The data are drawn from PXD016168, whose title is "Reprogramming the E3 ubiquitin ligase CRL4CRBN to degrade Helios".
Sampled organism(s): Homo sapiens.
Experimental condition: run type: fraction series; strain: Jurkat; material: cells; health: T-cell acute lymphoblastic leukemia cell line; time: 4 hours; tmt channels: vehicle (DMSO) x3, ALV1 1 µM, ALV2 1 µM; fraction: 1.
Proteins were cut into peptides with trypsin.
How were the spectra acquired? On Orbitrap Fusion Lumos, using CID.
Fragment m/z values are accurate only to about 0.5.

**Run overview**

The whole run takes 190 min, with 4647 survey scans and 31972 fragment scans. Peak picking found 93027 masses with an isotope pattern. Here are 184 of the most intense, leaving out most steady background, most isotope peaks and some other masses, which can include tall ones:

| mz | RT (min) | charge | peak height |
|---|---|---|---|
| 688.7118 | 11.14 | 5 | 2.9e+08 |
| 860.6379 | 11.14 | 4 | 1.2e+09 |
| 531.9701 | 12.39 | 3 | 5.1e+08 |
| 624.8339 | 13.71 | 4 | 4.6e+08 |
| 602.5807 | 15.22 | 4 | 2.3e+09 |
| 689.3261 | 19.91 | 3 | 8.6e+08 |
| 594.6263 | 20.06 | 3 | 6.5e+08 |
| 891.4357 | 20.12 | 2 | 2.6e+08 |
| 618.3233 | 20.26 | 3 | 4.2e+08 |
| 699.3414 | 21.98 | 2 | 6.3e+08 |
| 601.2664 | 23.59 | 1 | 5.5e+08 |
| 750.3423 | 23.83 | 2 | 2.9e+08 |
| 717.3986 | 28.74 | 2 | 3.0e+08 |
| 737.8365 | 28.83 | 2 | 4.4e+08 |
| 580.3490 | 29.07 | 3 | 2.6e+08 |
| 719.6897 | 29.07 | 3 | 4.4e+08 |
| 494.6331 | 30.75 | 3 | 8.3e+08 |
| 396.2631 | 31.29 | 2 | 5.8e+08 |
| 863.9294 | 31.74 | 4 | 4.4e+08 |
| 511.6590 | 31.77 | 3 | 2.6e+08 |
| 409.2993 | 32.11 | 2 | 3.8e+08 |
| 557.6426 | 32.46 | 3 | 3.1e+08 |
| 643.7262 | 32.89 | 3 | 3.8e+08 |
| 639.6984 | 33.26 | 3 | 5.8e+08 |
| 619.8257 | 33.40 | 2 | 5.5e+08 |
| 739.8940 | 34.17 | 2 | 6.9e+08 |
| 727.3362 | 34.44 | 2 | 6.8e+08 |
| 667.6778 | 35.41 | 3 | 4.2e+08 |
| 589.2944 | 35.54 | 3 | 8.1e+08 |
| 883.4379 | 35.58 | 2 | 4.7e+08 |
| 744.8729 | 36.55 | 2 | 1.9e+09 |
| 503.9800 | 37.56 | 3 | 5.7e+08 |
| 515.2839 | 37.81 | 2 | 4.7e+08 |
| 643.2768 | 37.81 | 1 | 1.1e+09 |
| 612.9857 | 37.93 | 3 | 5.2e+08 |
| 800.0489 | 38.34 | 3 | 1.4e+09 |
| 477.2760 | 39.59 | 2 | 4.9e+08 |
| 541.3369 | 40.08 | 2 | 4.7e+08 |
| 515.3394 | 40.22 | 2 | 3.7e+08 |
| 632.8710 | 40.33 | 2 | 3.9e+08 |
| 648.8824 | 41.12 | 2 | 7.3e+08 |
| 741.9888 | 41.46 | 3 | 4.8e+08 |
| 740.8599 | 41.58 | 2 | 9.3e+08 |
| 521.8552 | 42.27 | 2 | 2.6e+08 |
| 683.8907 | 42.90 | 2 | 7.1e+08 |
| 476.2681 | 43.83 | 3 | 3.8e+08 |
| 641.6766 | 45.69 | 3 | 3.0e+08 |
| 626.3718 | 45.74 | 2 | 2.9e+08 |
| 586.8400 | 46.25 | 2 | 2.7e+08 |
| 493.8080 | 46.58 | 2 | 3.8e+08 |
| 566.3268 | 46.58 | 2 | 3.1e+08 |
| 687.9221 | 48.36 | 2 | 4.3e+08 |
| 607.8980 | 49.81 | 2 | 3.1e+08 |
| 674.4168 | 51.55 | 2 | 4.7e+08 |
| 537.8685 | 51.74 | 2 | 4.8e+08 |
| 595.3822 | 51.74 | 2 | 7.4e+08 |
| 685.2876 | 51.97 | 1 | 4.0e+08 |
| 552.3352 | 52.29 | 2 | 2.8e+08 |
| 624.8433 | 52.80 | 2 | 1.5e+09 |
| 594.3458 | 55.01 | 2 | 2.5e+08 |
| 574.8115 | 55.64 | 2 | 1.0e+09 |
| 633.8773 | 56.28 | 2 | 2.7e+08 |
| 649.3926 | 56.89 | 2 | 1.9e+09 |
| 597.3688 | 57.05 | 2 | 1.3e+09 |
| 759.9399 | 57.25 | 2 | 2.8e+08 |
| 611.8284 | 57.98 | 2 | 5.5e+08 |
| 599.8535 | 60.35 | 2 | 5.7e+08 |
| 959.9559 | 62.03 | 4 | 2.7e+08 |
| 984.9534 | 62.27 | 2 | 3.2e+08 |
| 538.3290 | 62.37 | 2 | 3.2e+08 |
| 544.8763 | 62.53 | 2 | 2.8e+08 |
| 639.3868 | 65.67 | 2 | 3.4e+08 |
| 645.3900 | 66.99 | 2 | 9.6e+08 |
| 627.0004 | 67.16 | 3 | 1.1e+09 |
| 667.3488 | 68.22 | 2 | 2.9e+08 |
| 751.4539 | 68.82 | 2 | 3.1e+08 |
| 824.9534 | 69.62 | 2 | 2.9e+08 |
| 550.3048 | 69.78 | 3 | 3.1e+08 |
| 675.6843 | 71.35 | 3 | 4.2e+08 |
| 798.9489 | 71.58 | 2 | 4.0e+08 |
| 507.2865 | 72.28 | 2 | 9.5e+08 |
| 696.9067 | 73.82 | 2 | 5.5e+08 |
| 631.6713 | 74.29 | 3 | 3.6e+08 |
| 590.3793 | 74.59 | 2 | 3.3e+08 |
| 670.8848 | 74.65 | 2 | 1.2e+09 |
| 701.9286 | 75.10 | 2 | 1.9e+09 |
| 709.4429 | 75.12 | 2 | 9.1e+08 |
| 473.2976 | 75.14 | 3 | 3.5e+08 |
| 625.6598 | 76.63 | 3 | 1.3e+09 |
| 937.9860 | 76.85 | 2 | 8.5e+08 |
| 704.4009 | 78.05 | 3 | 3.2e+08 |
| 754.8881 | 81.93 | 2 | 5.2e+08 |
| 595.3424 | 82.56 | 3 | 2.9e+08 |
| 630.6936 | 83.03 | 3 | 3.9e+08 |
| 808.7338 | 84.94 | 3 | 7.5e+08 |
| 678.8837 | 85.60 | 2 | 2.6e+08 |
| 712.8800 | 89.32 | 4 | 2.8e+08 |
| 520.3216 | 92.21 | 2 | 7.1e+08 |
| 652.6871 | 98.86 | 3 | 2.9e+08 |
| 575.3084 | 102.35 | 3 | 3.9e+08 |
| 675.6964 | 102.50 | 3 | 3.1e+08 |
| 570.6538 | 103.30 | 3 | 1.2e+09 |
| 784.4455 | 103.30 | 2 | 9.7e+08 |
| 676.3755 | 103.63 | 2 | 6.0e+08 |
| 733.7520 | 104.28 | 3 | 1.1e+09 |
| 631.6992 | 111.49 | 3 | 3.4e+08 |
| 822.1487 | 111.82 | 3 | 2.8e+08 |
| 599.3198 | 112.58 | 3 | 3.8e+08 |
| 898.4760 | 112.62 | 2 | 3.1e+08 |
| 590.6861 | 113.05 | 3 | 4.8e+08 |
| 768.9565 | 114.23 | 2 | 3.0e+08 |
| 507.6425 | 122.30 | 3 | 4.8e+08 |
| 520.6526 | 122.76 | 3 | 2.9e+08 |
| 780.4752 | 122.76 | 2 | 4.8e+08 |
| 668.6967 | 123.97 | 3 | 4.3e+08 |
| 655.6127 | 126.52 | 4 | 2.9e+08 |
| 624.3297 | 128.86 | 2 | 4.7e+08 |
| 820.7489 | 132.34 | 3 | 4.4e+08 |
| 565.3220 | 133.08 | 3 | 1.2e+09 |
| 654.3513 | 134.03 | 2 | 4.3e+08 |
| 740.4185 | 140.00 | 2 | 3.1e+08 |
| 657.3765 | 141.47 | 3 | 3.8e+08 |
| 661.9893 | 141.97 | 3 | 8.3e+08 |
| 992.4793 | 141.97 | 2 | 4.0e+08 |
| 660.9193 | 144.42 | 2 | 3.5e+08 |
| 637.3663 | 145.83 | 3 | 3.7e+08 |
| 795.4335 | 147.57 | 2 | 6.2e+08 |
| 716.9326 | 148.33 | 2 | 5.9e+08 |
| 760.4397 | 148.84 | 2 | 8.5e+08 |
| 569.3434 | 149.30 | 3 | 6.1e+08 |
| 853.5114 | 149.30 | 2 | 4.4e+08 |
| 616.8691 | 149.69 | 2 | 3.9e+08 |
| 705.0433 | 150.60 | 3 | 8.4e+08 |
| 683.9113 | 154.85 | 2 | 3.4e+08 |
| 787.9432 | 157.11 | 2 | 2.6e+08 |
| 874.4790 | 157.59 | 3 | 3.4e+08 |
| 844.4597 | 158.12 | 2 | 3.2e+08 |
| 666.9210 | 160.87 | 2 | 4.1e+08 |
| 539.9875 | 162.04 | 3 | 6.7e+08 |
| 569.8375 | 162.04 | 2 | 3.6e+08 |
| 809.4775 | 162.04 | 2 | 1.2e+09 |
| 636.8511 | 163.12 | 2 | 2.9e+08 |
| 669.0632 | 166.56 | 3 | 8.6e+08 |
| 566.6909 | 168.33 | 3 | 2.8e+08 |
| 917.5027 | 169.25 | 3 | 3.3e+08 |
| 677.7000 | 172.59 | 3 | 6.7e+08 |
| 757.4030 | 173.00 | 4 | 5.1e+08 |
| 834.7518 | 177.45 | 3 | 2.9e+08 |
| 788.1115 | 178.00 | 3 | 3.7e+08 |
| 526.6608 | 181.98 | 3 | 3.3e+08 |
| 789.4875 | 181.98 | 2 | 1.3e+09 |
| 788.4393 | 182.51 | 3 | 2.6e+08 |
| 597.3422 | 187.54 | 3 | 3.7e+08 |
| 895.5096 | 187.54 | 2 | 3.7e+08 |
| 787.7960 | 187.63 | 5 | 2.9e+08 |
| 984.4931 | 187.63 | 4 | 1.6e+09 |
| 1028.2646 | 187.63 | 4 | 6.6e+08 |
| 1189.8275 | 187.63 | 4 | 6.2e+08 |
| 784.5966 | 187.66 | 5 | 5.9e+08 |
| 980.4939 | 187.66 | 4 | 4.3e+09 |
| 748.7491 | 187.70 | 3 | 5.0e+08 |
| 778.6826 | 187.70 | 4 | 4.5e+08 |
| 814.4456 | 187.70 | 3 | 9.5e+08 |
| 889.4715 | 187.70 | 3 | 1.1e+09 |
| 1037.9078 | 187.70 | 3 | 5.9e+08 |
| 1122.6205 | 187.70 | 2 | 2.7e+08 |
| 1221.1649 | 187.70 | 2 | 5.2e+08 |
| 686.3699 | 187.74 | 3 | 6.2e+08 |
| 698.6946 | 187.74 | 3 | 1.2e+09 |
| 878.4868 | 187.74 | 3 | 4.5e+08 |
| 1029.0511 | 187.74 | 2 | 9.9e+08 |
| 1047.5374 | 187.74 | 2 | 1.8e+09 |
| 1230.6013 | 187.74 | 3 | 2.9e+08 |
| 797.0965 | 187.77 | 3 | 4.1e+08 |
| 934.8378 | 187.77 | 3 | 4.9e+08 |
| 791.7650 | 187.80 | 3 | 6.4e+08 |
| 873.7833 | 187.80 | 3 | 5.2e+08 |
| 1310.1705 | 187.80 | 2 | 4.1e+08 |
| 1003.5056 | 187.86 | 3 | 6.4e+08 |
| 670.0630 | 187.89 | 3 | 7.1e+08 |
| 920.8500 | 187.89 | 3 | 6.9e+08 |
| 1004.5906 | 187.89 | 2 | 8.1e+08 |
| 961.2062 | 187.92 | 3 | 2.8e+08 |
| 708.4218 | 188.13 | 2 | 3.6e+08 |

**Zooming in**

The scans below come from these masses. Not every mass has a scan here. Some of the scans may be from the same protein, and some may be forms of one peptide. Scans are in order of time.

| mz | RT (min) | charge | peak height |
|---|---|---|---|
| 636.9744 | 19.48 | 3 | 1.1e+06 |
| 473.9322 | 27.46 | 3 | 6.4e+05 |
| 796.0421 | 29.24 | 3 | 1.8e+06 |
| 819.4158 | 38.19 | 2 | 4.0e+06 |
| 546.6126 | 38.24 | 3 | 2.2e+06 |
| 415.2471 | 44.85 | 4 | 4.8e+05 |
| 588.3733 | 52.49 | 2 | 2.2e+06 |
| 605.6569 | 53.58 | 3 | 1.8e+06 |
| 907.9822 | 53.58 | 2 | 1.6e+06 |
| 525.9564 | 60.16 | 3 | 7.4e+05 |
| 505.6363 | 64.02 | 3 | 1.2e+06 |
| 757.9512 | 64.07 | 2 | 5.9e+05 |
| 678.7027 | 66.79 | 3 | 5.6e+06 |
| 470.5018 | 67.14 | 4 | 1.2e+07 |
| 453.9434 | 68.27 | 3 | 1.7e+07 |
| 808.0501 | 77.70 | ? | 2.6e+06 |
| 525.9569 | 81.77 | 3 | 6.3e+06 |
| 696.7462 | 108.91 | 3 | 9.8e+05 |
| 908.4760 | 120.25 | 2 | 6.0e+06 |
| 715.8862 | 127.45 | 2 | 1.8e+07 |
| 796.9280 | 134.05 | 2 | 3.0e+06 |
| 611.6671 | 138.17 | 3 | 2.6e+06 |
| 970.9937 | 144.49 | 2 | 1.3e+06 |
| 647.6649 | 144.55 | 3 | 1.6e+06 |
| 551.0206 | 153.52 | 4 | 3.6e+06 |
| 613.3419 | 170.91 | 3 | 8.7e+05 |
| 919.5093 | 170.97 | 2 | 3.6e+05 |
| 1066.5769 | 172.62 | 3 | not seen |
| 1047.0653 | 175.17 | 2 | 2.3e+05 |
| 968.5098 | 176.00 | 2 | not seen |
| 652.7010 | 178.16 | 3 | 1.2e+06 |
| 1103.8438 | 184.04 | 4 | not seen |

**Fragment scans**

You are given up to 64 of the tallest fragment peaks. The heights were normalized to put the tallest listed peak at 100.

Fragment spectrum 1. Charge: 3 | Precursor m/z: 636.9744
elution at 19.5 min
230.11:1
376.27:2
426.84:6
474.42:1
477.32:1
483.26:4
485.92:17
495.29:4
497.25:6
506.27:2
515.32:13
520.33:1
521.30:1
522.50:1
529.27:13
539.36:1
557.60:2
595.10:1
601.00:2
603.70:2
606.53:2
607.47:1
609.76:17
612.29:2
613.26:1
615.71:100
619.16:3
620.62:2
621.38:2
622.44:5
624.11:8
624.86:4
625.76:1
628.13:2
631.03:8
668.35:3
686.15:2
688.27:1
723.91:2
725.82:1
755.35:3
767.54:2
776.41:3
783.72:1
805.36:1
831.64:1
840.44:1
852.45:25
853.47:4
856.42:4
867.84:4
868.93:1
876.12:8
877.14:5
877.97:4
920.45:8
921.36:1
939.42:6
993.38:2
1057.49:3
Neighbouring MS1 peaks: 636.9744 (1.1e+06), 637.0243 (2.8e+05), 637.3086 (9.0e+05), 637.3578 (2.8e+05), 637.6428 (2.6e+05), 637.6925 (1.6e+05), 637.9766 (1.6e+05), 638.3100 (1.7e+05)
Matched peaks: {"y6+": 668.35, "y7+": 755.35, "y8+": 852.45, "y8++": 426.84, "y9++": 495.29, "y12++": 609.76, "b7+": 920.45, "b8+": 1057.49, "b8++": 529.27, "b10++": 621.38, "b15++": 867.84, "y8+ isotope": 853.47, "b7+ isotope": 921.36}
Proposed peptides:
1. (tmt)-INSM(ox)GGDHPSFTSGTR (near certain)

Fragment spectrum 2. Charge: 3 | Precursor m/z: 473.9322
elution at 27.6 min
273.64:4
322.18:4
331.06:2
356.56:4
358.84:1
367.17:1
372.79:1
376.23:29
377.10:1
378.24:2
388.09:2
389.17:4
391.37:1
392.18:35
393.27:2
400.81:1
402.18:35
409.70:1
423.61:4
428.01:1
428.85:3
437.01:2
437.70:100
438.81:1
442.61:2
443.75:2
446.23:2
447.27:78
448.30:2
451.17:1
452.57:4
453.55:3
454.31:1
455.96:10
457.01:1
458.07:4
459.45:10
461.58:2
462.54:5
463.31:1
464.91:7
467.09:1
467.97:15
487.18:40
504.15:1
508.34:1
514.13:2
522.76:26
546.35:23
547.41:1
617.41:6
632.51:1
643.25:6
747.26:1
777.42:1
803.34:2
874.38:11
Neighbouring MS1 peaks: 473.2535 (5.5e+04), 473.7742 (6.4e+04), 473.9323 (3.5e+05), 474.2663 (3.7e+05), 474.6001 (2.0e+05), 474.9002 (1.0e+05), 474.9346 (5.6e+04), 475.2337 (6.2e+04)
Matched peaks: {"y1+": 376.23, "y2+": 447.27, "y3+": 546.35, "y3++": 273.64, "y4+": 617.41, "y5++": 389.17, "b3+": 643.25, "b3++": 322.18, "b4+": 803.34, "b4++": 402.18, "b5+": 874.38, "b5++": 437.70, "b6++": 487.18, "b7++": 522.76, "b5-H2O++": 428.85, "p-H2O+++": 467.97, "y1+ isotope": 377.10, "y2+ isotope": 448.30, "y3+ isotope": 547.41}
Proposed peptides:
1. (tmt)-HFEC(cam)AVAK(tmt) (near certain)

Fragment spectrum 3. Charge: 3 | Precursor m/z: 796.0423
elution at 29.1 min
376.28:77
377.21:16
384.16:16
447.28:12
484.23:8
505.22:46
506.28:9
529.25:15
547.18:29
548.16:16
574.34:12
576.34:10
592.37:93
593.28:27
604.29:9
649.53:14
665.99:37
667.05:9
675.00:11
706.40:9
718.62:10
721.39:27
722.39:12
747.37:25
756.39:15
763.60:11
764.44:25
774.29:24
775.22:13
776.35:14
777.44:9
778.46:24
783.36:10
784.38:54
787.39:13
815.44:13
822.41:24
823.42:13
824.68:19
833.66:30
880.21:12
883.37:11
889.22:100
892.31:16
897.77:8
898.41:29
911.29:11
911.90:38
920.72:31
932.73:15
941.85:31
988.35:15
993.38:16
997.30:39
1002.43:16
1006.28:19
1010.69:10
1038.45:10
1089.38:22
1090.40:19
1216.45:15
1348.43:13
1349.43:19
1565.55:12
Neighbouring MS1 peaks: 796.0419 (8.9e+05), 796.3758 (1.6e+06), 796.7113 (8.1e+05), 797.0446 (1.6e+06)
Matched peaks: {"y1+": 376.28, "y2+": 505.22, "y3+": 592.37, "y4+": 721.39, "y5+": 822.41, "y7+": 1038.45, "y10++": 649.53, "y12++": 756.39, "y16++": 920.72, "y17++": 1002.43, "b5+": 384.16, "b6+": 547.18, "b7+": 604.29, "b12+": 1089.38, "b15+": 1348.43, "b15++": 675.00, "b16++": 718.62, "b18++": 833.66, "b19++": 897.77, "b20++": 941.85, "y3-H2O+": 574.34, "y12-H2O++": 747.37, "b6-H2O+": 529.25, "b15-H2O++": 665.99, "y1+ isotope": 377.21, "y2+ isotope": 506.28, "y3+ isotope": 593.28, "y4+ isotope": 722.39, "y5+ isotope": 823.42, "b12+ isotope": 1090.40}
Proposed peptides:
1. TGGPAYGPSSDVSTASETESEK(tmt) (near certain)

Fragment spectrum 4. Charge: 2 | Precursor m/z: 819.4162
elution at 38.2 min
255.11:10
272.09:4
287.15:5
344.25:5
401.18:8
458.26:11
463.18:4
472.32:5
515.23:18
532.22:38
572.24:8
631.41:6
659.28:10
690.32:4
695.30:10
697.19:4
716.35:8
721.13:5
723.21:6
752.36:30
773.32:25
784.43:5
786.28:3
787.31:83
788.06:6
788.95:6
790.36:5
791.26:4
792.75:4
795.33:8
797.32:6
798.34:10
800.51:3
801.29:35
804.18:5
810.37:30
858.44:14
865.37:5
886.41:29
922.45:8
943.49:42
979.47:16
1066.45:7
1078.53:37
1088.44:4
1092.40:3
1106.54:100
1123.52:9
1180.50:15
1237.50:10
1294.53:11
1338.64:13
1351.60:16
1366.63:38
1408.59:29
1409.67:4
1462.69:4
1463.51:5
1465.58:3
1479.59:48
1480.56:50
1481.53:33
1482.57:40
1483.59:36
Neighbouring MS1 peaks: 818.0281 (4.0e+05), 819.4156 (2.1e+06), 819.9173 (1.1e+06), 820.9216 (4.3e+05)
Matched peaks: {"y2+": 272.09, "y4+": 532.22, "y5+": 695.30, "y6+": 752.36, "y7+": 865.37, "y8+": 922.45, "y9+": 979.47, "y10+": 1066.45, "y11+": 1123.52, "y12+": 1180.50, "y13+": 1237.50, "y14+": 1294.53, "y15+": 1351.60, "b1+": 287.15, "b2+": 344.25, "b3+": 401.18, "b4+": 458.26, "b5+": 515.23, "b6+": 572.24, "b7+": 659.28, "b8+": 716.35, "b9+": 773.32, "b10+": 886.41, "b11+": 943.49, "b12+": 1106.54, "b14+": 1366.63, "y2-NH3+": 255.11, "b12-H2O+": 1088.44, "a7+": 631.41, "a10+": 858.44, "a14+": 1338.64, "p-H2O++": 810.37}
Proposed peptides:
1. (tmt)-GGGGGGSGGIGYPYPR (near certain)

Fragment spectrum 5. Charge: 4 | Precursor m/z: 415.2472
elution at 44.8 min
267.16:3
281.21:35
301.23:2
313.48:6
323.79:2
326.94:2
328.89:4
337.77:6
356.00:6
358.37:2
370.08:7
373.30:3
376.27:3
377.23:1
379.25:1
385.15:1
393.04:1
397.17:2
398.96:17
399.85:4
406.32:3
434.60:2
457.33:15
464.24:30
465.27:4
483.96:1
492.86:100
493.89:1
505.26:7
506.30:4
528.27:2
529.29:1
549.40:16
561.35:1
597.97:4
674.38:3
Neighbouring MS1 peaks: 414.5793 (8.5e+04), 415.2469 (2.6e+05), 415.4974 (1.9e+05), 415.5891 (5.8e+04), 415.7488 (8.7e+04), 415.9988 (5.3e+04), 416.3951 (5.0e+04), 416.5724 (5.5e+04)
Matched peaks: {"y1+": 376.27, "y7++": 492.86, "y8++": 549.40, "y9++": 597.97, "y9+++": 398.96, "b2+": 464.24, "b3++": 281.21, "b4+": 674.38, "b5++": 373.30, "y6++ or b7-H2O++": 457.33, "b2+ isotope": 465.27}
Proposed peptides:
1. (tmt)-AYPLADAHLTK(tmt) (near certain)

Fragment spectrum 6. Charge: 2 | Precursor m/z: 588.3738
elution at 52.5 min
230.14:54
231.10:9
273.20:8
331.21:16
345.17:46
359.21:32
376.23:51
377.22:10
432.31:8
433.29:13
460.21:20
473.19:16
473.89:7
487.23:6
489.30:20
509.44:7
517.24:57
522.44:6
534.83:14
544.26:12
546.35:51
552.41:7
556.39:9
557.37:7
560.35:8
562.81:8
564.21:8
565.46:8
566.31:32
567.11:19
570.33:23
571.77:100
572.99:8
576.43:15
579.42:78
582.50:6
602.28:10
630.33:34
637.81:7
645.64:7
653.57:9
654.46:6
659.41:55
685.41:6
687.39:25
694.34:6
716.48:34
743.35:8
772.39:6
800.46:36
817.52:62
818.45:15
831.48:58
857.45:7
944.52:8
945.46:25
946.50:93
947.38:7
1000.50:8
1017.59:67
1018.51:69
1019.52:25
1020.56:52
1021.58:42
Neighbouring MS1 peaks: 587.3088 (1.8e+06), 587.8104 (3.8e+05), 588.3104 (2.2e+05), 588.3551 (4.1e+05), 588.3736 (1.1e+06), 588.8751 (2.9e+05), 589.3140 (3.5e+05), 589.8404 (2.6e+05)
Matched peaks: {"y1+": 376.23, "y3+": 546.35, "y4+": 659.41, "y5+": 716.48, "y6+": 817.52, "b1+": 359.21, "b2+": 460.21, "b3+": 517.24, "b4+": 630.33, "b5+": 687.39, "b6+": 800.46, "a1+": 331.21, "a2+": 432.31, "a6+": 772.39, "y2+ or a3+": 489.30, "p-H2O++": 579.42, "y1+ isotope": 377.22, "y6+ isotope": 818.45}
Proposed peptides:
1. (tmt)-ETGLGLK(tmt) (near certain)

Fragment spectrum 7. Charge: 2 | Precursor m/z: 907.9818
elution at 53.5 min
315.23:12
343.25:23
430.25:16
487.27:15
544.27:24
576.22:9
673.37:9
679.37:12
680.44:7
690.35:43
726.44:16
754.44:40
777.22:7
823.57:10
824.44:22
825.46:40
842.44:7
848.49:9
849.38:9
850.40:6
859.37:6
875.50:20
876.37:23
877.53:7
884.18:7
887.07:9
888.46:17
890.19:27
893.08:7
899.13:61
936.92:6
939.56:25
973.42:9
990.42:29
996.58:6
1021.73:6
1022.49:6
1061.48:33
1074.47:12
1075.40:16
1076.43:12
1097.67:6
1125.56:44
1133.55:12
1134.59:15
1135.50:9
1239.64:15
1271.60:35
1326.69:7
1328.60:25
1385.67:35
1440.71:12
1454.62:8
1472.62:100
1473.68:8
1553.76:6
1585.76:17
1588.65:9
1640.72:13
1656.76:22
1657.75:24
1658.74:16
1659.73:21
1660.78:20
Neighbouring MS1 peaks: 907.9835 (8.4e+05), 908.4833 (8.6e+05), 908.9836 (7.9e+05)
Matched peaks: {"y5+": 576.22, "y6+": 690.35, "y8+": 876.37, "y9+": 990.42, "y10+": 1061.48, "y12+": 1271.60, "y13+": 1328.60, "y14+": 1385.67, "y15+": 1472.62, "b1+": 343.25, "b2+": 430.25, "b3+": 487.27, "b4+": 544.27, "b6+": 754.44, "b7+": 825.46, "b8+": 939.56, "b9+": 996.58, "b10+": 1125.56, "b11+": 1239.64, "b12+": 1326.69, "b13+": 1440.71, "b14+": 1553.76, "b15+": 1640.72, "y6-NH3+": 673.37, "y8-NH3+": 859.37, "y9-NH3+": 973.42, "y15-H2O+": 1454.62, "a1+": 315.23, "a6+": 726.44, "a10+": 1097.67, "p-H2O++": 899.13, "y8+ isotope": 877.53, "y15+ isotope": 1473.68}
Proposed peptides:
1. (tmt)-LSGGPLANGENSNLSR (near certain)

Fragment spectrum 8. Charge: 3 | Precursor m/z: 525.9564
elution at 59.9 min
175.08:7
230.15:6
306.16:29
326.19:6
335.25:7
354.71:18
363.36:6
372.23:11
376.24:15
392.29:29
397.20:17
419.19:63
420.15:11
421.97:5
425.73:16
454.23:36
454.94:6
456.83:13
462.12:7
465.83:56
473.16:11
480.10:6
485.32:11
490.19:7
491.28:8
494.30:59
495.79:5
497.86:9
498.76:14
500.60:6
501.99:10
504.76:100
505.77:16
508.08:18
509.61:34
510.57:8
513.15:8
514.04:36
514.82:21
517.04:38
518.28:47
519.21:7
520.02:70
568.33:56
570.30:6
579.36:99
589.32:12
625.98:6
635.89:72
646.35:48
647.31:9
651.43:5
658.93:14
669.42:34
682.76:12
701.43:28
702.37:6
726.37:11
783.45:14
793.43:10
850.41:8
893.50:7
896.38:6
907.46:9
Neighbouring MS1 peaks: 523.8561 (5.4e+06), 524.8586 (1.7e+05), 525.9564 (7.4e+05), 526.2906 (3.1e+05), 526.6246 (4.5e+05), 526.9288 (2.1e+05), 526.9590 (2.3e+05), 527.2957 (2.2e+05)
Matched peaks: {"y1+": 175.08, "y2+": 306.16, "y3+": 419.19, "y4+": 518.28, "y5+": 589.32, "y6+": 646.35, "y7+": 793.43, "y7++": 397.20, "y8+": 850.41, "y8++": 425.73, "y9+": 907.46, "y9++": 454.23, "y10++": 504.76, "b2+": 372.23, "b4+": 568.33, "b5+": 669.42, "b6+": 726.37, "b7+": 783.45, "b7++": 392.29, "b8++": 465.83, "b9++": 494.30, "b11++": 579.36, "b12++": 635.89, "b13++": 701.43, "y10-H2O++": 495.79, "b5-H2O+": 651.43, "b8-H2O++": 456.83, "b9-H2O++": 485.32, "b11-H2O++": 570.30, "p-H2O+++": 520.02, "y3+ isotope": 420.15, "y4+ isotope": 519.21, "y6+ isotope": 647.31}
Proposed peptides:
1. (tmt)-AAPVTGGM(ox)GAVLMR (near certain)

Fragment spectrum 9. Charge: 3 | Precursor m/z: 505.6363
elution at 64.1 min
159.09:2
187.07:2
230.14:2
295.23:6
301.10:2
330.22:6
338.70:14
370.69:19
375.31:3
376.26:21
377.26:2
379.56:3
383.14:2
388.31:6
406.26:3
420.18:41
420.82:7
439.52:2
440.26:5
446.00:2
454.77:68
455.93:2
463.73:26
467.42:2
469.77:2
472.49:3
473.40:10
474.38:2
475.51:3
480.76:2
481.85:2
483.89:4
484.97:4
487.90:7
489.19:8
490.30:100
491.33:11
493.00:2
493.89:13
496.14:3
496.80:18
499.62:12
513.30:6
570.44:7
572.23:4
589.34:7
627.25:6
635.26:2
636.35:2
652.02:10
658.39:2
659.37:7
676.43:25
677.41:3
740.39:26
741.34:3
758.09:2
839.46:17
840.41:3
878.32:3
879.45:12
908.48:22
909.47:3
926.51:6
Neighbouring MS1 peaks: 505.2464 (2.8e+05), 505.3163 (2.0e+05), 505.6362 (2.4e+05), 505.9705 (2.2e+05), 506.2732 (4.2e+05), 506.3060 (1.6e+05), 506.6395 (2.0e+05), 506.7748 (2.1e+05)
Matched peaks: {"y1+": 376.26, "y2+": 490.30, "y3+": 589.34, "y3++": 295.23, "y4+": 676.43, "y4++": 338.70, "y5++": 388.31, "b4+": 627.25, "b5+": 740.39, "b5++": 370.69, "b6+": 839.46, "b6++": 420.18, "b7+": 926.51, "b7++": 463.73, "b8++": 513.30, "b9++": 570.44, "y4-NH3+": 659.37, "b7-H2O+": 908.48, "b7-H2O++": 454.77, "y1+ isotope": 377.26, "y2+ isotope": 491.33, "y4+ isotope": 677.41, "b5+ isotope": 741.34, "b6+ isotope": 840.41}
Proposed peptides:
1. (tmt)-PGDQLVSVNK(tmt) (near certain)

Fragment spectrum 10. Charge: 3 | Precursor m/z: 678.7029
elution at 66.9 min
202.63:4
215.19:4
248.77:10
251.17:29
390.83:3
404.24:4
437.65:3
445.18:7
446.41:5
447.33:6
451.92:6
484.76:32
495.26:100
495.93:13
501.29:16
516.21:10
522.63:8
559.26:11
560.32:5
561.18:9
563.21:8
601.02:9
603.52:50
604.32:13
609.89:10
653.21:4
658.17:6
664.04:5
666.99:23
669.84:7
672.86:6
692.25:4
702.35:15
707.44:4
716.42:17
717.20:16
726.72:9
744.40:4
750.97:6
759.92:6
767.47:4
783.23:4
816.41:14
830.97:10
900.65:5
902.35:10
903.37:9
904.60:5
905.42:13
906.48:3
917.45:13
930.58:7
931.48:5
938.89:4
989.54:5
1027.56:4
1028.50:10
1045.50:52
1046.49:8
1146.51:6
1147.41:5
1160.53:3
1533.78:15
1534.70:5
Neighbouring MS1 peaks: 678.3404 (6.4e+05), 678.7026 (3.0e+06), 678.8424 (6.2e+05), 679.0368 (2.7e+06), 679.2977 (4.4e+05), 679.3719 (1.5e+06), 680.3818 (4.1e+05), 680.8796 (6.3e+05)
Matched peaks: {"y4+": 445.18, "y5+": 516.21, "y6+": 603.52, "y7+": 702.35, "y8+": 816.41, "y9+": 917.45, "y10+": 1045.50, "y11+": 1160.53, "y14+": 1533.78, "y14++": 767.47, "b2+": 501.29, "b2++": 251.17, "b5++": 437.65, "b6+": 989.54, "b6++": 495.26, "b7++": 559.26, "b8++": 609.89, "b9++": 666.99, "b10++": 716.42, "b11++": 759.92, "b13++": 830.97, "b15++": 930.58, "y10-H2O+": 1027.56, "y10-NH3+": 1028.50, "b4-NH3+": 744.40, "b8-H2O++": 601.02, "b10-H2O++": 707.44, "b11-H2O++": 750.97, "p-H2O+++": 672.86, "y10+ isotope": 1046.49, "y14+ isotope": 1534.70}
Proposed peptides:
1. (tmt)-RN(deam)FILDQTNVSAAAQR (near certain)

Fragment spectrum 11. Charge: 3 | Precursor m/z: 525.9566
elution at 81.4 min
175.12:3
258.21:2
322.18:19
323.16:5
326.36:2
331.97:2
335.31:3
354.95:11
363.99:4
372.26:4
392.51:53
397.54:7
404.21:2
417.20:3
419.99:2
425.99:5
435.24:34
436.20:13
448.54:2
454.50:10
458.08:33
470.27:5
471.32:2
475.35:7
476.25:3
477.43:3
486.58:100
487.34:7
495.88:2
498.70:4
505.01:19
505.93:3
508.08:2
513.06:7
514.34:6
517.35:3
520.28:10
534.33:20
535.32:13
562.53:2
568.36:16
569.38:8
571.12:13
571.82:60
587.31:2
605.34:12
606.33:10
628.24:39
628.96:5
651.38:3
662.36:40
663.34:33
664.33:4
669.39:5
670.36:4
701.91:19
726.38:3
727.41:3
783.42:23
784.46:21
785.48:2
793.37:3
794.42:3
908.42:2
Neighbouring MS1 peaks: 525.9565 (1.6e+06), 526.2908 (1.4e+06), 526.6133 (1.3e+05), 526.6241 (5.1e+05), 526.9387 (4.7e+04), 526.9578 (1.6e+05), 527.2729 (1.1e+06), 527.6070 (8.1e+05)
The same precursor as scan 8, but 22 min later. A modification may sit on another residue here, which would move the fragments between the two sites. Recurring here: that scan's b5+, b6+, b7+, b7++, y1+, y7+, y9++ and y10++.
Matched peaks: {"y1+": 175.12, "y2+": 322.18, "y3+": 435.24, "y4+": 534.33, "y5+": 605.34, "y6+": 662.36, "y7+": 793.37, "y9++": 454.50, "y10++": 505.01, "b2+": 372.26, "b4+": 568.36, "b5+": 669.39, "b6+": 726.38, "b7+": 783.42, "b7++": 392.51, "b8++": 458.08, "b9++": 486.58, "b11++": 571.12, "b12++": 628.24, "y5-H2O+": 587.31, "b5-H2O+": 651.38, "p-H2O+++": 520.28, "y3+ isotope": 436.20}
Proposed peptides:
1. (tmt)-AAPVTGGMGAVLM(ox)R (near certain)

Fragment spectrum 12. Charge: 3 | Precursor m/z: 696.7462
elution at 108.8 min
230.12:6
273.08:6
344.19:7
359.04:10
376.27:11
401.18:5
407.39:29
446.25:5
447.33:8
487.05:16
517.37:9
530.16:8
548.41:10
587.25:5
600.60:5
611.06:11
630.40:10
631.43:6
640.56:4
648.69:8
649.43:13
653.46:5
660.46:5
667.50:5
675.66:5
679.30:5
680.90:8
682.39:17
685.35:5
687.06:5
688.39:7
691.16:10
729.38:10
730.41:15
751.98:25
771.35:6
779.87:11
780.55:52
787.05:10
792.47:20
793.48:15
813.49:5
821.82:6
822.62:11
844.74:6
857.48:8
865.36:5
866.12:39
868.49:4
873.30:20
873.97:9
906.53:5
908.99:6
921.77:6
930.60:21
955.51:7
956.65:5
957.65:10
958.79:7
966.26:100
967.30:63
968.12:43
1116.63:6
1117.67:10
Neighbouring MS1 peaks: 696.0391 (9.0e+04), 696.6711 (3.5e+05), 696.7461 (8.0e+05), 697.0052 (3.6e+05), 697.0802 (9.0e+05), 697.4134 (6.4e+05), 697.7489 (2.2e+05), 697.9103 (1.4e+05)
Matched peaks: {"y1+": 376.27, "y2+": 447.33, "y3+": 548.41, "y5+": 792.47, "y6+": 906.53, "y8+": 1116.63, "y11++": 730.41, "b2+": 446.25, "b3+": 517.37, "b4+": 630.40, "b5+": 729.38, "b7++ or y11+++": 487.05}
Proposed peptides:
1. (tmt)-ESAIVSRPLNPFTAK(tmt) (near certain)

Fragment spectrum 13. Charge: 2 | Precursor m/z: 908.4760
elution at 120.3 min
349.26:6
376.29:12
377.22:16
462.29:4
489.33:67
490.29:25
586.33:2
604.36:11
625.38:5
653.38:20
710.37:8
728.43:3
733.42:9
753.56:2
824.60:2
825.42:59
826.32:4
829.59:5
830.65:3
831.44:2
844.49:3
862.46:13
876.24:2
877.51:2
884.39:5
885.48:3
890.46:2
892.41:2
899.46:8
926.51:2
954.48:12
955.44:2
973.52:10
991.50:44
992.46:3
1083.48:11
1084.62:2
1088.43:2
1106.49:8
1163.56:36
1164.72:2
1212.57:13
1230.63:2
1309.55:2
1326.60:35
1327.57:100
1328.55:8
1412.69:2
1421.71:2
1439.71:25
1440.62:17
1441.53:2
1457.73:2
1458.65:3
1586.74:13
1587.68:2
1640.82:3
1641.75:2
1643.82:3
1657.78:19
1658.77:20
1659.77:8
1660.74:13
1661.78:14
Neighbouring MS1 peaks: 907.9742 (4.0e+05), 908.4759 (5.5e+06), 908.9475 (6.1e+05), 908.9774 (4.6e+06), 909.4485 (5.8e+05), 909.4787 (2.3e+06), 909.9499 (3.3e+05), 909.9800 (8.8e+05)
Matched peaks: {"y1+": 376.29, "y2+": 489.33, "y3+": 604.36, "y4+": 733.42, "y5+": 862.46, "y6+": 991.50, "y7+": 1106.49, "y8+": 1163.56, "y9+": 1326.60, "y10+": 1439.71, "b1+": 377.22, "b2+": 490.29, "b3+": 653.38, "b4+": 710.37, "b5+": 825.42, "b6+": 954.48, "b7+": 1083.48, "b8+": 1212.57, "b9+": 1327.57, "y3-H2O+": 586.33, "y5-H2O+": 844.49, "y6-H2O+": 973.52, "y7-H2O+": 1088.43, "y10-H2O+": 1421.71, "a1+": 349.26, "a2+": 462.29, "a3+": 625.38, "a6+": 926.51, "p-H2O++": 899.46, "b5+ isotope": 826.32, "b6+ isotope": 955.44, "y6+ isotope": 992.46, "b7+ isotope": 1084.62, "y8+ isotope": 1164.72, "b9+ isotope": 1328.55}
Proposed peptides:
1. (tmt)-FLYGDEEEDLK(tmt) (near certain)

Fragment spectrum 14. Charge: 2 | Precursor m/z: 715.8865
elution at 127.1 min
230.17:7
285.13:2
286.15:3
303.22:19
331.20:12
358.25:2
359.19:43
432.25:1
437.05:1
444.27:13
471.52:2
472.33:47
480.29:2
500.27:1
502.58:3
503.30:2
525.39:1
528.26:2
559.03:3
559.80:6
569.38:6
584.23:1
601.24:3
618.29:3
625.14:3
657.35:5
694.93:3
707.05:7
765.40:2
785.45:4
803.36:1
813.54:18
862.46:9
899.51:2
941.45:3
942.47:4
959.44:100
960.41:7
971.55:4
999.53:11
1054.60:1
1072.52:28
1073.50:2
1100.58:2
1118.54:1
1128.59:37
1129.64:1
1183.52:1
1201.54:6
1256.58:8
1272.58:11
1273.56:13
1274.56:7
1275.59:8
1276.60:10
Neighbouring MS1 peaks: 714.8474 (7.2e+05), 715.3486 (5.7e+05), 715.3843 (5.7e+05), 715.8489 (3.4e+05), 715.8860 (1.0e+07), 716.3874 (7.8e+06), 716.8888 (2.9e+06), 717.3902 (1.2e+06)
Matched peaks: {"y2+": 303.22, "y3+": 432.25, "y4+": 618.29, "y6+": 862.46, "y7+": 959.44, "y8+": 1072.52, "b1+": 359.19, "b2+": 472.33, "b3+": 569.38, "b5+": 813.54, "b6+": 999.53, "b7+": 1128.59, "b8+": 1256.58, "y2-H2O+": 285.13, "y2-NH3+": 286.15, "y4-NH3+": 601.24, "y7-H2O+": 941.45, "y7-NH3+": 942.47, "a1+": 331.20, "a2+": 444.27, "a5+": 785.45, "a6+": 971.55, "a7+": 1100.58, "p-H2O++": 707.05, "y7+ isotope": 960.41, "y8+ isotope": 1073.50, "b7+ isotope": 1129.64}
Proposed peptides:
1. (tmt)-ELPPFWEQR (near certain)

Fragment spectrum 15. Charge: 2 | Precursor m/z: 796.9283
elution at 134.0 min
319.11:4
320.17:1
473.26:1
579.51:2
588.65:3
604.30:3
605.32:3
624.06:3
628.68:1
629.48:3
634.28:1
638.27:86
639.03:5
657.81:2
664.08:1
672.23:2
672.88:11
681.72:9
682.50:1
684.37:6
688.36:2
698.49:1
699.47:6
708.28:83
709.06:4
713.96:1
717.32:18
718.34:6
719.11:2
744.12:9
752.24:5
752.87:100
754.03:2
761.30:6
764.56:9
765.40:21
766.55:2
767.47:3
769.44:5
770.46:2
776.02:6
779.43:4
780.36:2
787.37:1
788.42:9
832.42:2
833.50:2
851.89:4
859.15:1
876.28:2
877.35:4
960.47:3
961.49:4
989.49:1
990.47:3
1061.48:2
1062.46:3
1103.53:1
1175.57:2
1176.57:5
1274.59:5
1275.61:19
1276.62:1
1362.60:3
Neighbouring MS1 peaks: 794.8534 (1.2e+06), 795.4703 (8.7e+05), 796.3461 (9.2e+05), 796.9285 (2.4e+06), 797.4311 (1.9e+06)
Matched peaks: {"y4+": 319.11, "y8+": 761.30, "y9+": 876.28, "b3+": 604.30, "b4+": 717.32, "b6+": 960.47, "b8+": 1175.57, "b9+": 1274.59, "y8-NH3+": 744.12, "b4-H2O+": 699.47, "b4+ isotope": 718.34}
Proposed peptides:
1. (tmt)-NFILDQTNVSAAA (very likely)

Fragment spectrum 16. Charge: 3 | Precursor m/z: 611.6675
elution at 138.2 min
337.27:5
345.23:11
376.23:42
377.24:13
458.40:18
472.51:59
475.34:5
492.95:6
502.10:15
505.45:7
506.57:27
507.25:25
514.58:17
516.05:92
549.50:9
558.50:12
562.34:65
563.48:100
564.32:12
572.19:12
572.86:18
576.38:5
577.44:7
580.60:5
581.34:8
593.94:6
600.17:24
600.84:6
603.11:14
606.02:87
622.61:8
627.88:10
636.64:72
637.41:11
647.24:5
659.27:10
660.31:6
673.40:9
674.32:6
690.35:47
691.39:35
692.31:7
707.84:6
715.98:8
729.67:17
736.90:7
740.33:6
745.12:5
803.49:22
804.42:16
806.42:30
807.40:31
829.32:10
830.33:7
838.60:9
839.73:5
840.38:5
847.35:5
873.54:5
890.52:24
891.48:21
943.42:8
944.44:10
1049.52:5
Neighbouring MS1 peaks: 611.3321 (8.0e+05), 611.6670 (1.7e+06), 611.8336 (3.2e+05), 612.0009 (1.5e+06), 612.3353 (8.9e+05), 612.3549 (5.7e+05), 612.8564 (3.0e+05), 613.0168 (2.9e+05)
Matched peaks: {"y1+": 376.23, "y2+": 562.34, "y3+": 690.35, "y4+": 803.49, "y5+": 890.52, "y6++": 514.58, "y9++": 745.12, "b1+": 345.23, "b3+": 659.27, "b4+": 806.42, "b5+": 943.42, "b5++": 472.51, "b6++": 516.05, "b7++": 572.19, "b8++": 636.64, "b9++": 729.67, "y3-NH3+": 673.40, "y5-NH3+": 873.54, "b7-H2O++": 563.48, "p-H2O+++": 606.02, "y1+ isotope": 377.24, "b3+ isotope": 660.31}
Proposed peptides:
1. (tmt)-DQWFHSLQWK(tmt) (near certain)

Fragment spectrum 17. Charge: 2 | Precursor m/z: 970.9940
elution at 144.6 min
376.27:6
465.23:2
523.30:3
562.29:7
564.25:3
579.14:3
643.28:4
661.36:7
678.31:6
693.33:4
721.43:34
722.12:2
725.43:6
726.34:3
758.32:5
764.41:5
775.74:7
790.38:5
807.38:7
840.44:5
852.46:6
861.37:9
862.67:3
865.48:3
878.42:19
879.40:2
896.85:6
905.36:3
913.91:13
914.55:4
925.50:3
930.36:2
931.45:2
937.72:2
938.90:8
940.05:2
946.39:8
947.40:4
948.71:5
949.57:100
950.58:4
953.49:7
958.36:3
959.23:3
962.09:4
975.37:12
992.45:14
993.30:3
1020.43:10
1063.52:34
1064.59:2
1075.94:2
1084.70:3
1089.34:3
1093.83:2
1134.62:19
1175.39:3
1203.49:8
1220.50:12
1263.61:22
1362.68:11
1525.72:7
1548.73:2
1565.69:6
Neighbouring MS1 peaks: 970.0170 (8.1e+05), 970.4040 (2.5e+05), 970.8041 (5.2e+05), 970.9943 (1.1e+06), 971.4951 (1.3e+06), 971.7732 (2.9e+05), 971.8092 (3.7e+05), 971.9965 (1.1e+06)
Matched peaks: {"y1+": 376.27, "y2+": 523.30, "y4+": 721.43, "y5+": 852.46, "y6+": 949.57, "y7+": 1063.52, "y8+": 1134.62, "y9+": 1263.61, "y10+": 1362.68, "y11+": 1525.72, "y13++": 865.48, "y14++": 913.91, "b5+": 579.14, "b6+": 678.31, "b7+": 807.38, "b8+": 878.42, "b9+": 992.45, "b10+": 1089.34, "b11+": 1220.50, "b14+": 1565.69, "b5-NH3+": 562.29, "b6-NH3+": 661.36, "b7-NH3+": 790.38, "b8-NH3+": 861.37, "b9-NH3+": 975.37, "b11-NH3+": 1203.49, "b14-NH3+": 1548.73, "p-H2O++": 962.09, "b8+ isotope": 879.40, "y6+ isotope": 950.58, "b9+ isotope": 993.30, "y7+ isotope": 1064.59}
Proposed peptides:
1. NPGFYVEANPMPTFK(tmt) (near certain)

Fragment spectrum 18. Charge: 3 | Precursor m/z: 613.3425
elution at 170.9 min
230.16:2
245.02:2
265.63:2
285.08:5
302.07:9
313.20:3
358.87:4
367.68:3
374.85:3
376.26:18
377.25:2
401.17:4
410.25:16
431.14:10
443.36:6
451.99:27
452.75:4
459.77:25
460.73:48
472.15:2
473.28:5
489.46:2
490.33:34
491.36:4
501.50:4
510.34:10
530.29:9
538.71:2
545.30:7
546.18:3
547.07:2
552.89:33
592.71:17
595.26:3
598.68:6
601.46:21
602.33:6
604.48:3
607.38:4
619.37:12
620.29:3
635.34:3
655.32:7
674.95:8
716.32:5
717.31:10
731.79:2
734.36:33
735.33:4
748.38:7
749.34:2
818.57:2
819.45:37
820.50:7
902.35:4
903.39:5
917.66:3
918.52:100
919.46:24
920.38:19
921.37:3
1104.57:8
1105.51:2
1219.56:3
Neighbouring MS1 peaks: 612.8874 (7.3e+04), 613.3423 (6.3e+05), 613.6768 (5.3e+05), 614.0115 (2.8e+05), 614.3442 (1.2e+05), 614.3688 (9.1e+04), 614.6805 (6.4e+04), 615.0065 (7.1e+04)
Matched peaks: {"y1+": 376.26, "y2+": 490.33, "y3+": 619.37, "y4+": 734.36, "y4++": 367.68, "y5++": 460.73, "y6++": 510.34, "b3+": 635.34, "b5+": 819.45, "b5++": 410.25, "b6+": 918.52, "b6++": 459.77, "b7+": 1104.57, "b7++": 552.89, "b8+": 1219.56, "b9++": 674.95, "y2-NH3+": 473.28, "y4-H2O+": 716.32, "y4-NH3+": 717.31, "y5-NH3+": 903.39, "y5-H2O++": 451.99, "b5-H2O++": 401.17, "b8-H2O++": 601.46, "y1+ isotope": 377.25, "y2+ isotope": 491.36, "y3+ isotope": 620.29, "y4+ isotope": 735.33, "b5+ isotope": 820.50, "b6+ isotope": 919.46, "b7+ isotope": 1105.51}
Proposed peptides:
1. (tmt)-IYELAVWDENK(tmt) (near certain)

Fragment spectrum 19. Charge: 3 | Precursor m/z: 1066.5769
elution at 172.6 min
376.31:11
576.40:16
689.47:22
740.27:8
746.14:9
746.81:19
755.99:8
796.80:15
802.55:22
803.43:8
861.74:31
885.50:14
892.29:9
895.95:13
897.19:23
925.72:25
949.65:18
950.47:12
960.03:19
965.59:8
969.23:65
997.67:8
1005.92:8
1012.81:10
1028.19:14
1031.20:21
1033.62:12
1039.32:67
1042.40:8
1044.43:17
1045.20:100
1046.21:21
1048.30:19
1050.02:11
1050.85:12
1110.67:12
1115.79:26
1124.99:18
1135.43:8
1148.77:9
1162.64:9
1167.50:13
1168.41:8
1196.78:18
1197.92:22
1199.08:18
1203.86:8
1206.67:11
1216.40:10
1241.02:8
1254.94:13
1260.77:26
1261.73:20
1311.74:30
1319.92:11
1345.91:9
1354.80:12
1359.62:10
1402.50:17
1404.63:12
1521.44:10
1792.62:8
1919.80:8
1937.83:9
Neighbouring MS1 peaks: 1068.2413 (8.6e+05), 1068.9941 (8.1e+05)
Matched peaks: {"y1+": 376.31, "y3+": 576.40, "y4+": 689.47, "y5+": 802.55, "y6+": 949.65, "y9+": 1260.77, "y17++": 1048.30, "b11++": 796.80, "b12++": 861.74, "b13++": 897.19, "b14++": 925.72, "b15++": 969.23, "b18++": 1124.99, "b19++": 1197.92, "b20++": 1254.94, "b22++": 1354.80, "y16-H2O++": 965.59, "y17-H2O++": 1039.32, "b9-H2O+": 1359.62, "b15-NH3+": 1919.80, "b15-H2O++": 960.03, "b18-H2O++": 1115.79, "b22-H2O++": 1345.91, "y5+ isotope": 803.43, "y6+ isotope": 950.47, "y9+ isotope": 1261.73}
Proposed peptides:
1. (tmt)-RVESIQC(cam)FQNTEAGSPTIM(ox)LLSLK(tmt) with an M+1 precursor (near certain)

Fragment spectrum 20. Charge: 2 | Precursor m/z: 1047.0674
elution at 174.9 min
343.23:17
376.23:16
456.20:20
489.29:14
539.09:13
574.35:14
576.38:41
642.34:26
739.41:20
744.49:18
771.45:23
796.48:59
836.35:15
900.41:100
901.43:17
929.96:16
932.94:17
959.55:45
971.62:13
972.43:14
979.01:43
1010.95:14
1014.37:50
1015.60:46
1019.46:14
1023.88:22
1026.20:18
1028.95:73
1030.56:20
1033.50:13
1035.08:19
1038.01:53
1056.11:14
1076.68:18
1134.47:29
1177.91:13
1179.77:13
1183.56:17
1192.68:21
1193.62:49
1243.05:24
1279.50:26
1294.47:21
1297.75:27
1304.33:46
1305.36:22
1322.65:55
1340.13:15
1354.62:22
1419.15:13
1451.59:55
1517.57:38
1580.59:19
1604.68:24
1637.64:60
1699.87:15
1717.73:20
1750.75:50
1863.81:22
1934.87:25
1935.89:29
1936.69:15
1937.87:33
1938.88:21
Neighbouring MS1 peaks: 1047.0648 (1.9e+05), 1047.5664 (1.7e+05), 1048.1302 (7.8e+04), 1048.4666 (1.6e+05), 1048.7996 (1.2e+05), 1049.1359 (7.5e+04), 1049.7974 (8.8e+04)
Matched peaks: {"y1+": 376.23, "y2+": 489.29, "y3+": 576.38, "y4+": 739.41, "y5+": 796.48, "y6+": 959.55, "y8+": 1193.62, "y9+": 1322.65, "y10+": 1451.59, "y11+": 1580.59, "y12+": 1637.64, "y13+": 1750.75, "b1+": 343.23, "b2+": 456.20, "b4+": 642.34, "b5+": 771.45, "b6+": 900.41, "b8+": 1134.47, "b9+": 1297.75, "b10+": 1354.62, "b11+": 1517.57, "b12+": 1604.68, "b13+": 1717.73, "b9-H2O+": 1279.50, "b13-H2O+": 1699.87, "a7+": 1019.46, "p-H2O++": 1038.01, "b6+ isotope": 901.43}
Proposed peptides:
1. (tmt)-LLGEEEFSYGYSLK(tmt) (near certain)

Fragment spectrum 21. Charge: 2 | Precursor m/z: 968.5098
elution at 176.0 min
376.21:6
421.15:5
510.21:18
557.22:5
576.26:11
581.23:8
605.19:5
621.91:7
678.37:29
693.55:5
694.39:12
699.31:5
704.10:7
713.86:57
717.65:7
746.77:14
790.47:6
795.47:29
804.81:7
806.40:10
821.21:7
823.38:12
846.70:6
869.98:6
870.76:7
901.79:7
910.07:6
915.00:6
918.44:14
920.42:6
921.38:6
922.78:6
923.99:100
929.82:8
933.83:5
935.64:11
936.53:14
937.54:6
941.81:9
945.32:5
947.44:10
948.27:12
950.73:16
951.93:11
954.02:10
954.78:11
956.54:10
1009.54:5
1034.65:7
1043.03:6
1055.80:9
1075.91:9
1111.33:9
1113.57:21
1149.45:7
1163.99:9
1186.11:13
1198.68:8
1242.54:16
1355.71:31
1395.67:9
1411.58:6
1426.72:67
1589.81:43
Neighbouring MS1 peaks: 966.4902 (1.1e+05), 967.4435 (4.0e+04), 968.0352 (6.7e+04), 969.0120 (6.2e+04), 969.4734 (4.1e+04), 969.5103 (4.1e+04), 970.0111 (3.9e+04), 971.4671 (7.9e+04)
Matched peaks: {"y4+": 510.21, "y5+": 581.23, "y6+": 694.39, "y7+": 823.38, "y12+": 1395.67, "b8+": 1113.57, "b9+": 1242.54, "b10+": 1355.71, "b11+": 1426.72, "b12+": 1589.81, "y7-NH3+": 806.40, "y10-NH3+": 1149.45}
Proposed peptides:
1. (tmt)-LVVTQEDVELAYQEA (near certain)

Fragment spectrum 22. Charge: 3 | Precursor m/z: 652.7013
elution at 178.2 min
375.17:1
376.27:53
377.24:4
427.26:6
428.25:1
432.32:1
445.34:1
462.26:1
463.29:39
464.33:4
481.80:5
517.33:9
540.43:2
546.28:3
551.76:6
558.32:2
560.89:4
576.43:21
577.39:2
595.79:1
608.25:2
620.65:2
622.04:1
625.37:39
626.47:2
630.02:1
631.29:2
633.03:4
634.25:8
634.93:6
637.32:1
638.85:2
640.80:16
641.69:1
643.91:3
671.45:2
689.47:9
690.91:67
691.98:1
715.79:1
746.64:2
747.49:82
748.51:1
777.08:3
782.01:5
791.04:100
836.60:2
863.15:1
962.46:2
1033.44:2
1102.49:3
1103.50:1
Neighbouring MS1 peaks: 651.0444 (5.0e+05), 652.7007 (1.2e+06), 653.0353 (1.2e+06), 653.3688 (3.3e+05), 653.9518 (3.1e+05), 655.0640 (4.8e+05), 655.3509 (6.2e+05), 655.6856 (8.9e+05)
Matched peaks: {"y1+": 376.27, "y2+": 463.29, "y3+": 576.43, "y4+": 689.47, "b7+": 962.46, "b7++": 481.80, "b8+": 1033.44, "b8++": 517.33, "b9++": 560.89, "b10++": 634.25, "b11++": 690.91, "b12++": 747.49, "b13++": 791.04, "b9-H2O+": 1102.49, "b9-H2O++": 551.76, "b10-H2O++": 625.37, "b13-H2O++": 782.01, "y1+ isotope": 377.24, "y2+ isotope": 464.33, "y3+ isotope": 577.39, "b9-H2O+ isotope": 1103.50}
Proposed peptides:
1. (tmt)-SAAQM(ox)EVASFLLSK(tmt) (near certain)

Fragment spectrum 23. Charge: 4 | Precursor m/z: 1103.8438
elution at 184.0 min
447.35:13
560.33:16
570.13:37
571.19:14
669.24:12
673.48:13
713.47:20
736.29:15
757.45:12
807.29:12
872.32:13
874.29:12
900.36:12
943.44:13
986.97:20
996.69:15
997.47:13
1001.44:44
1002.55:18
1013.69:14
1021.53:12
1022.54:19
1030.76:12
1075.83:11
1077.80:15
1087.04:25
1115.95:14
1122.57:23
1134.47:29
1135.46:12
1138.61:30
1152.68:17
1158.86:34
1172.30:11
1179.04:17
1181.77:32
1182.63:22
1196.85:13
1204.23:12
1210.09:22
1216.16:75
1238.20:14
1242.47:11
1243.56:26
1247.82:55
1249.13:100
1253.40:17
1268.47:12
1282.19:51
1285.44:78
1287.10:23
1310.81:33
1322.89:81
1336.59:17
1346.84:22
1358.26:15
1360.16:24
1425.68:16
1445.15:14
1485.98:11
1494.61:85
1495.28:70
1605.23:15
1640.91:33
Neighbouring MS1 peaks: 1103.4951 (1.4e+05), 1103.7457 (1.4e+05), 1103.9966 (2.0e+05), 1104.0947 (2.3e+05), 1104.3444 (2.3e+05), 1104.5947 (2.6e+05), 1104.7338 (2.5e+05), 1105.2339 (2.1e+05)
Matched peaks: no ion series assigned
Proposed peptides: no reliable match

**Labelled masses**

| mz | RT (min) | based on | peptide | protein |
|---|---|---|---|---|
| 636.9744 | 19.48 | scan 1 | (tmt)-INSM(ox)GGDHPSFTSGTR | ZNF318 |
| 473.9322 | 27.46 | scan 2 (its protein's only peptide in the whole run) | (tmt)-HFEC(cam)AVAK(tmt) | KBTBD8 (rests on one peptide) |
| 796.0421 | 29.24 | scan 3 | TGGPAYGPSSDVSTASETESEK(tmt) | FXR2 |
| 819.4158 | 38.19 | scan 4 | (tmt)-GGGGGGSGGIGYPYPR | HNRNPU |
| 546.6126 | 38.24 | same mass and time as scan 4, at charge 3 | (tmt)-GGGGGGSGGIGYPYPR | HNRNPU |
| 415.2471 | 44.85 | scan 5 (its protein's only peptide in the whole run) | (tmt)-AYPLADAHLTK(tmt) | SNU13 (rests on one peptide) |
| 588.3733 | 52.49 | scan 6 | (tmt)-ETGLGLK(tmt) | STXBP4 |
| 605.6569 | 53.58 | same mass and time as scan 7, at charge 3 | (tmt)-LSGGPLANGENSNLSR | ZNF318 |
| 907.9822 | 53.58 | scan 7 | (tmt)-LSGGPLANGENSNLSR | ZNF318 |
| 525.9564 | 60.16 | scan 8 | (tmt)-AAPVTGGM(ox)GAVLMR | SON |
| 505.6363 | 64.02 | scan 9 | (tmt)-PGDQLVSVNK(tmt) | STXBP4 |
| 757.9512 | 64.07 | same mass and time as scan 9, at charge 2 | (tmt)-PGDQLVSVNK(tmt) | STXBP4 |
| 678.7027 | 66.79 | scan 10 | (tmt)-RN(deam)FILDQTNVSAAAQR | HNRNPU |
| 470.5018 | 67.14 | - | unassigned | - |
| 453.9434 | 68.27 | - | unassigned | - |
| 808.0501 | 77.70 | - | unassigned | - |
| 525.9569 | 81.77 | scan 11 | (tmt)-AAPVTGGMGAVLM(ox)R | SON |
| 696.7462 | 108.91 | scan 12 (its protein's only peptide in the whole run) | (tmt)-ESAIVSRPLNPFTAK(tmt) | NOSIP (rests on one peptide) |
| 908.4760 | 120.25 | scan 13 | (tmt)-FLYGDEEEDLK(tmt) | ZNF318 |
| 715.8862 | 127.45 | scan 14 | (tmt)-ELPPFWEQR | HLTF |
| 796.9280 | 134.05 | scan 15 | (tmt)-NFILDQTNVSAAA | HNRNPU |
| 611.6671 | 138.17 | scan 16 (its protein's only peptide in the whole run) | (tmt)-DQWFHSLQWK(tmt) | CMIP (rests on one peptide) |
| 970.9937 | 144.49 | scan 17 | NPGFYVEANPMPTFK(tmt) | PLCG1 |
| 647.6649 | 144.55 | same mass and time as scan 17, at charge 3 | NPGFYVEANPMPTFK(tmt) | PLCG1 |
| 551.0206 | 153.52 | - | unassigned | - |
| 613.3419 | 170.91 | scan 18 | (tmt)-IYELAVWDENK(tmt) | ZNF318 |
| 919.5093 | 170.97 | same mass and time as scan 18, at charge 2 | (tmt)-IYELAVWDENK(tmt) | ZNF318 |
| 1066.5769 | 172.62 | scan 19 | (tmt)-RVESIQC(cam)FQNTEAGSPTIM(ox)LLSLK(tmt) with an M+1 precursor | HLTF |
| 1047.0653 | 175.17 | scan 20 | (tmt)-LLGEEEFSYGYSLK(tmt) | HNRNPU |
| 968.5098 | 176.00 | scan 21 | (tmt)-LVVTQEDVELAYQEA | SEPHS1 |
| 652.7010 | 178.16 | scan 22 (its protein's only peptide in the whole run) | (tmt)-SAAQM(ox)EVASFLLSK(tmt) | CDC20 (rests on one peptide) |
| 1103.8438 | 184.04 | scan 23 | unassigned | - |

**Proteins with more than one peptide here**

- Scans 1, 7, 13 and 18: 4 peptides of Zinc finger protein 318 (ZNF318, Q5VUA4). These scans cover residues 282-297, 537-547, 1591-1606 and 1953-1963 of its 2279 residues.
- Scans 4, 10, 15 and 20: 4 peptides of Heterogeneous nuclear ribonucleoprotein U (HNRNPU, Q00839). These scans cover residues 371-384, 575-590 and 740-755 of its 825 residues.
- Scans 6 and 9: 2 peptides of Syntaxin-binding protein 4 (STXBP4, Q6ZWJ1). These scans cover residues 28-34 and 66-75 of its 553 residues.
- Scans 14 and 19: 2 peptides of Helicase-like transcription factor (HLTF, Q14527). These scans cover residues 259-267 and 890-913 of its 1009 residues.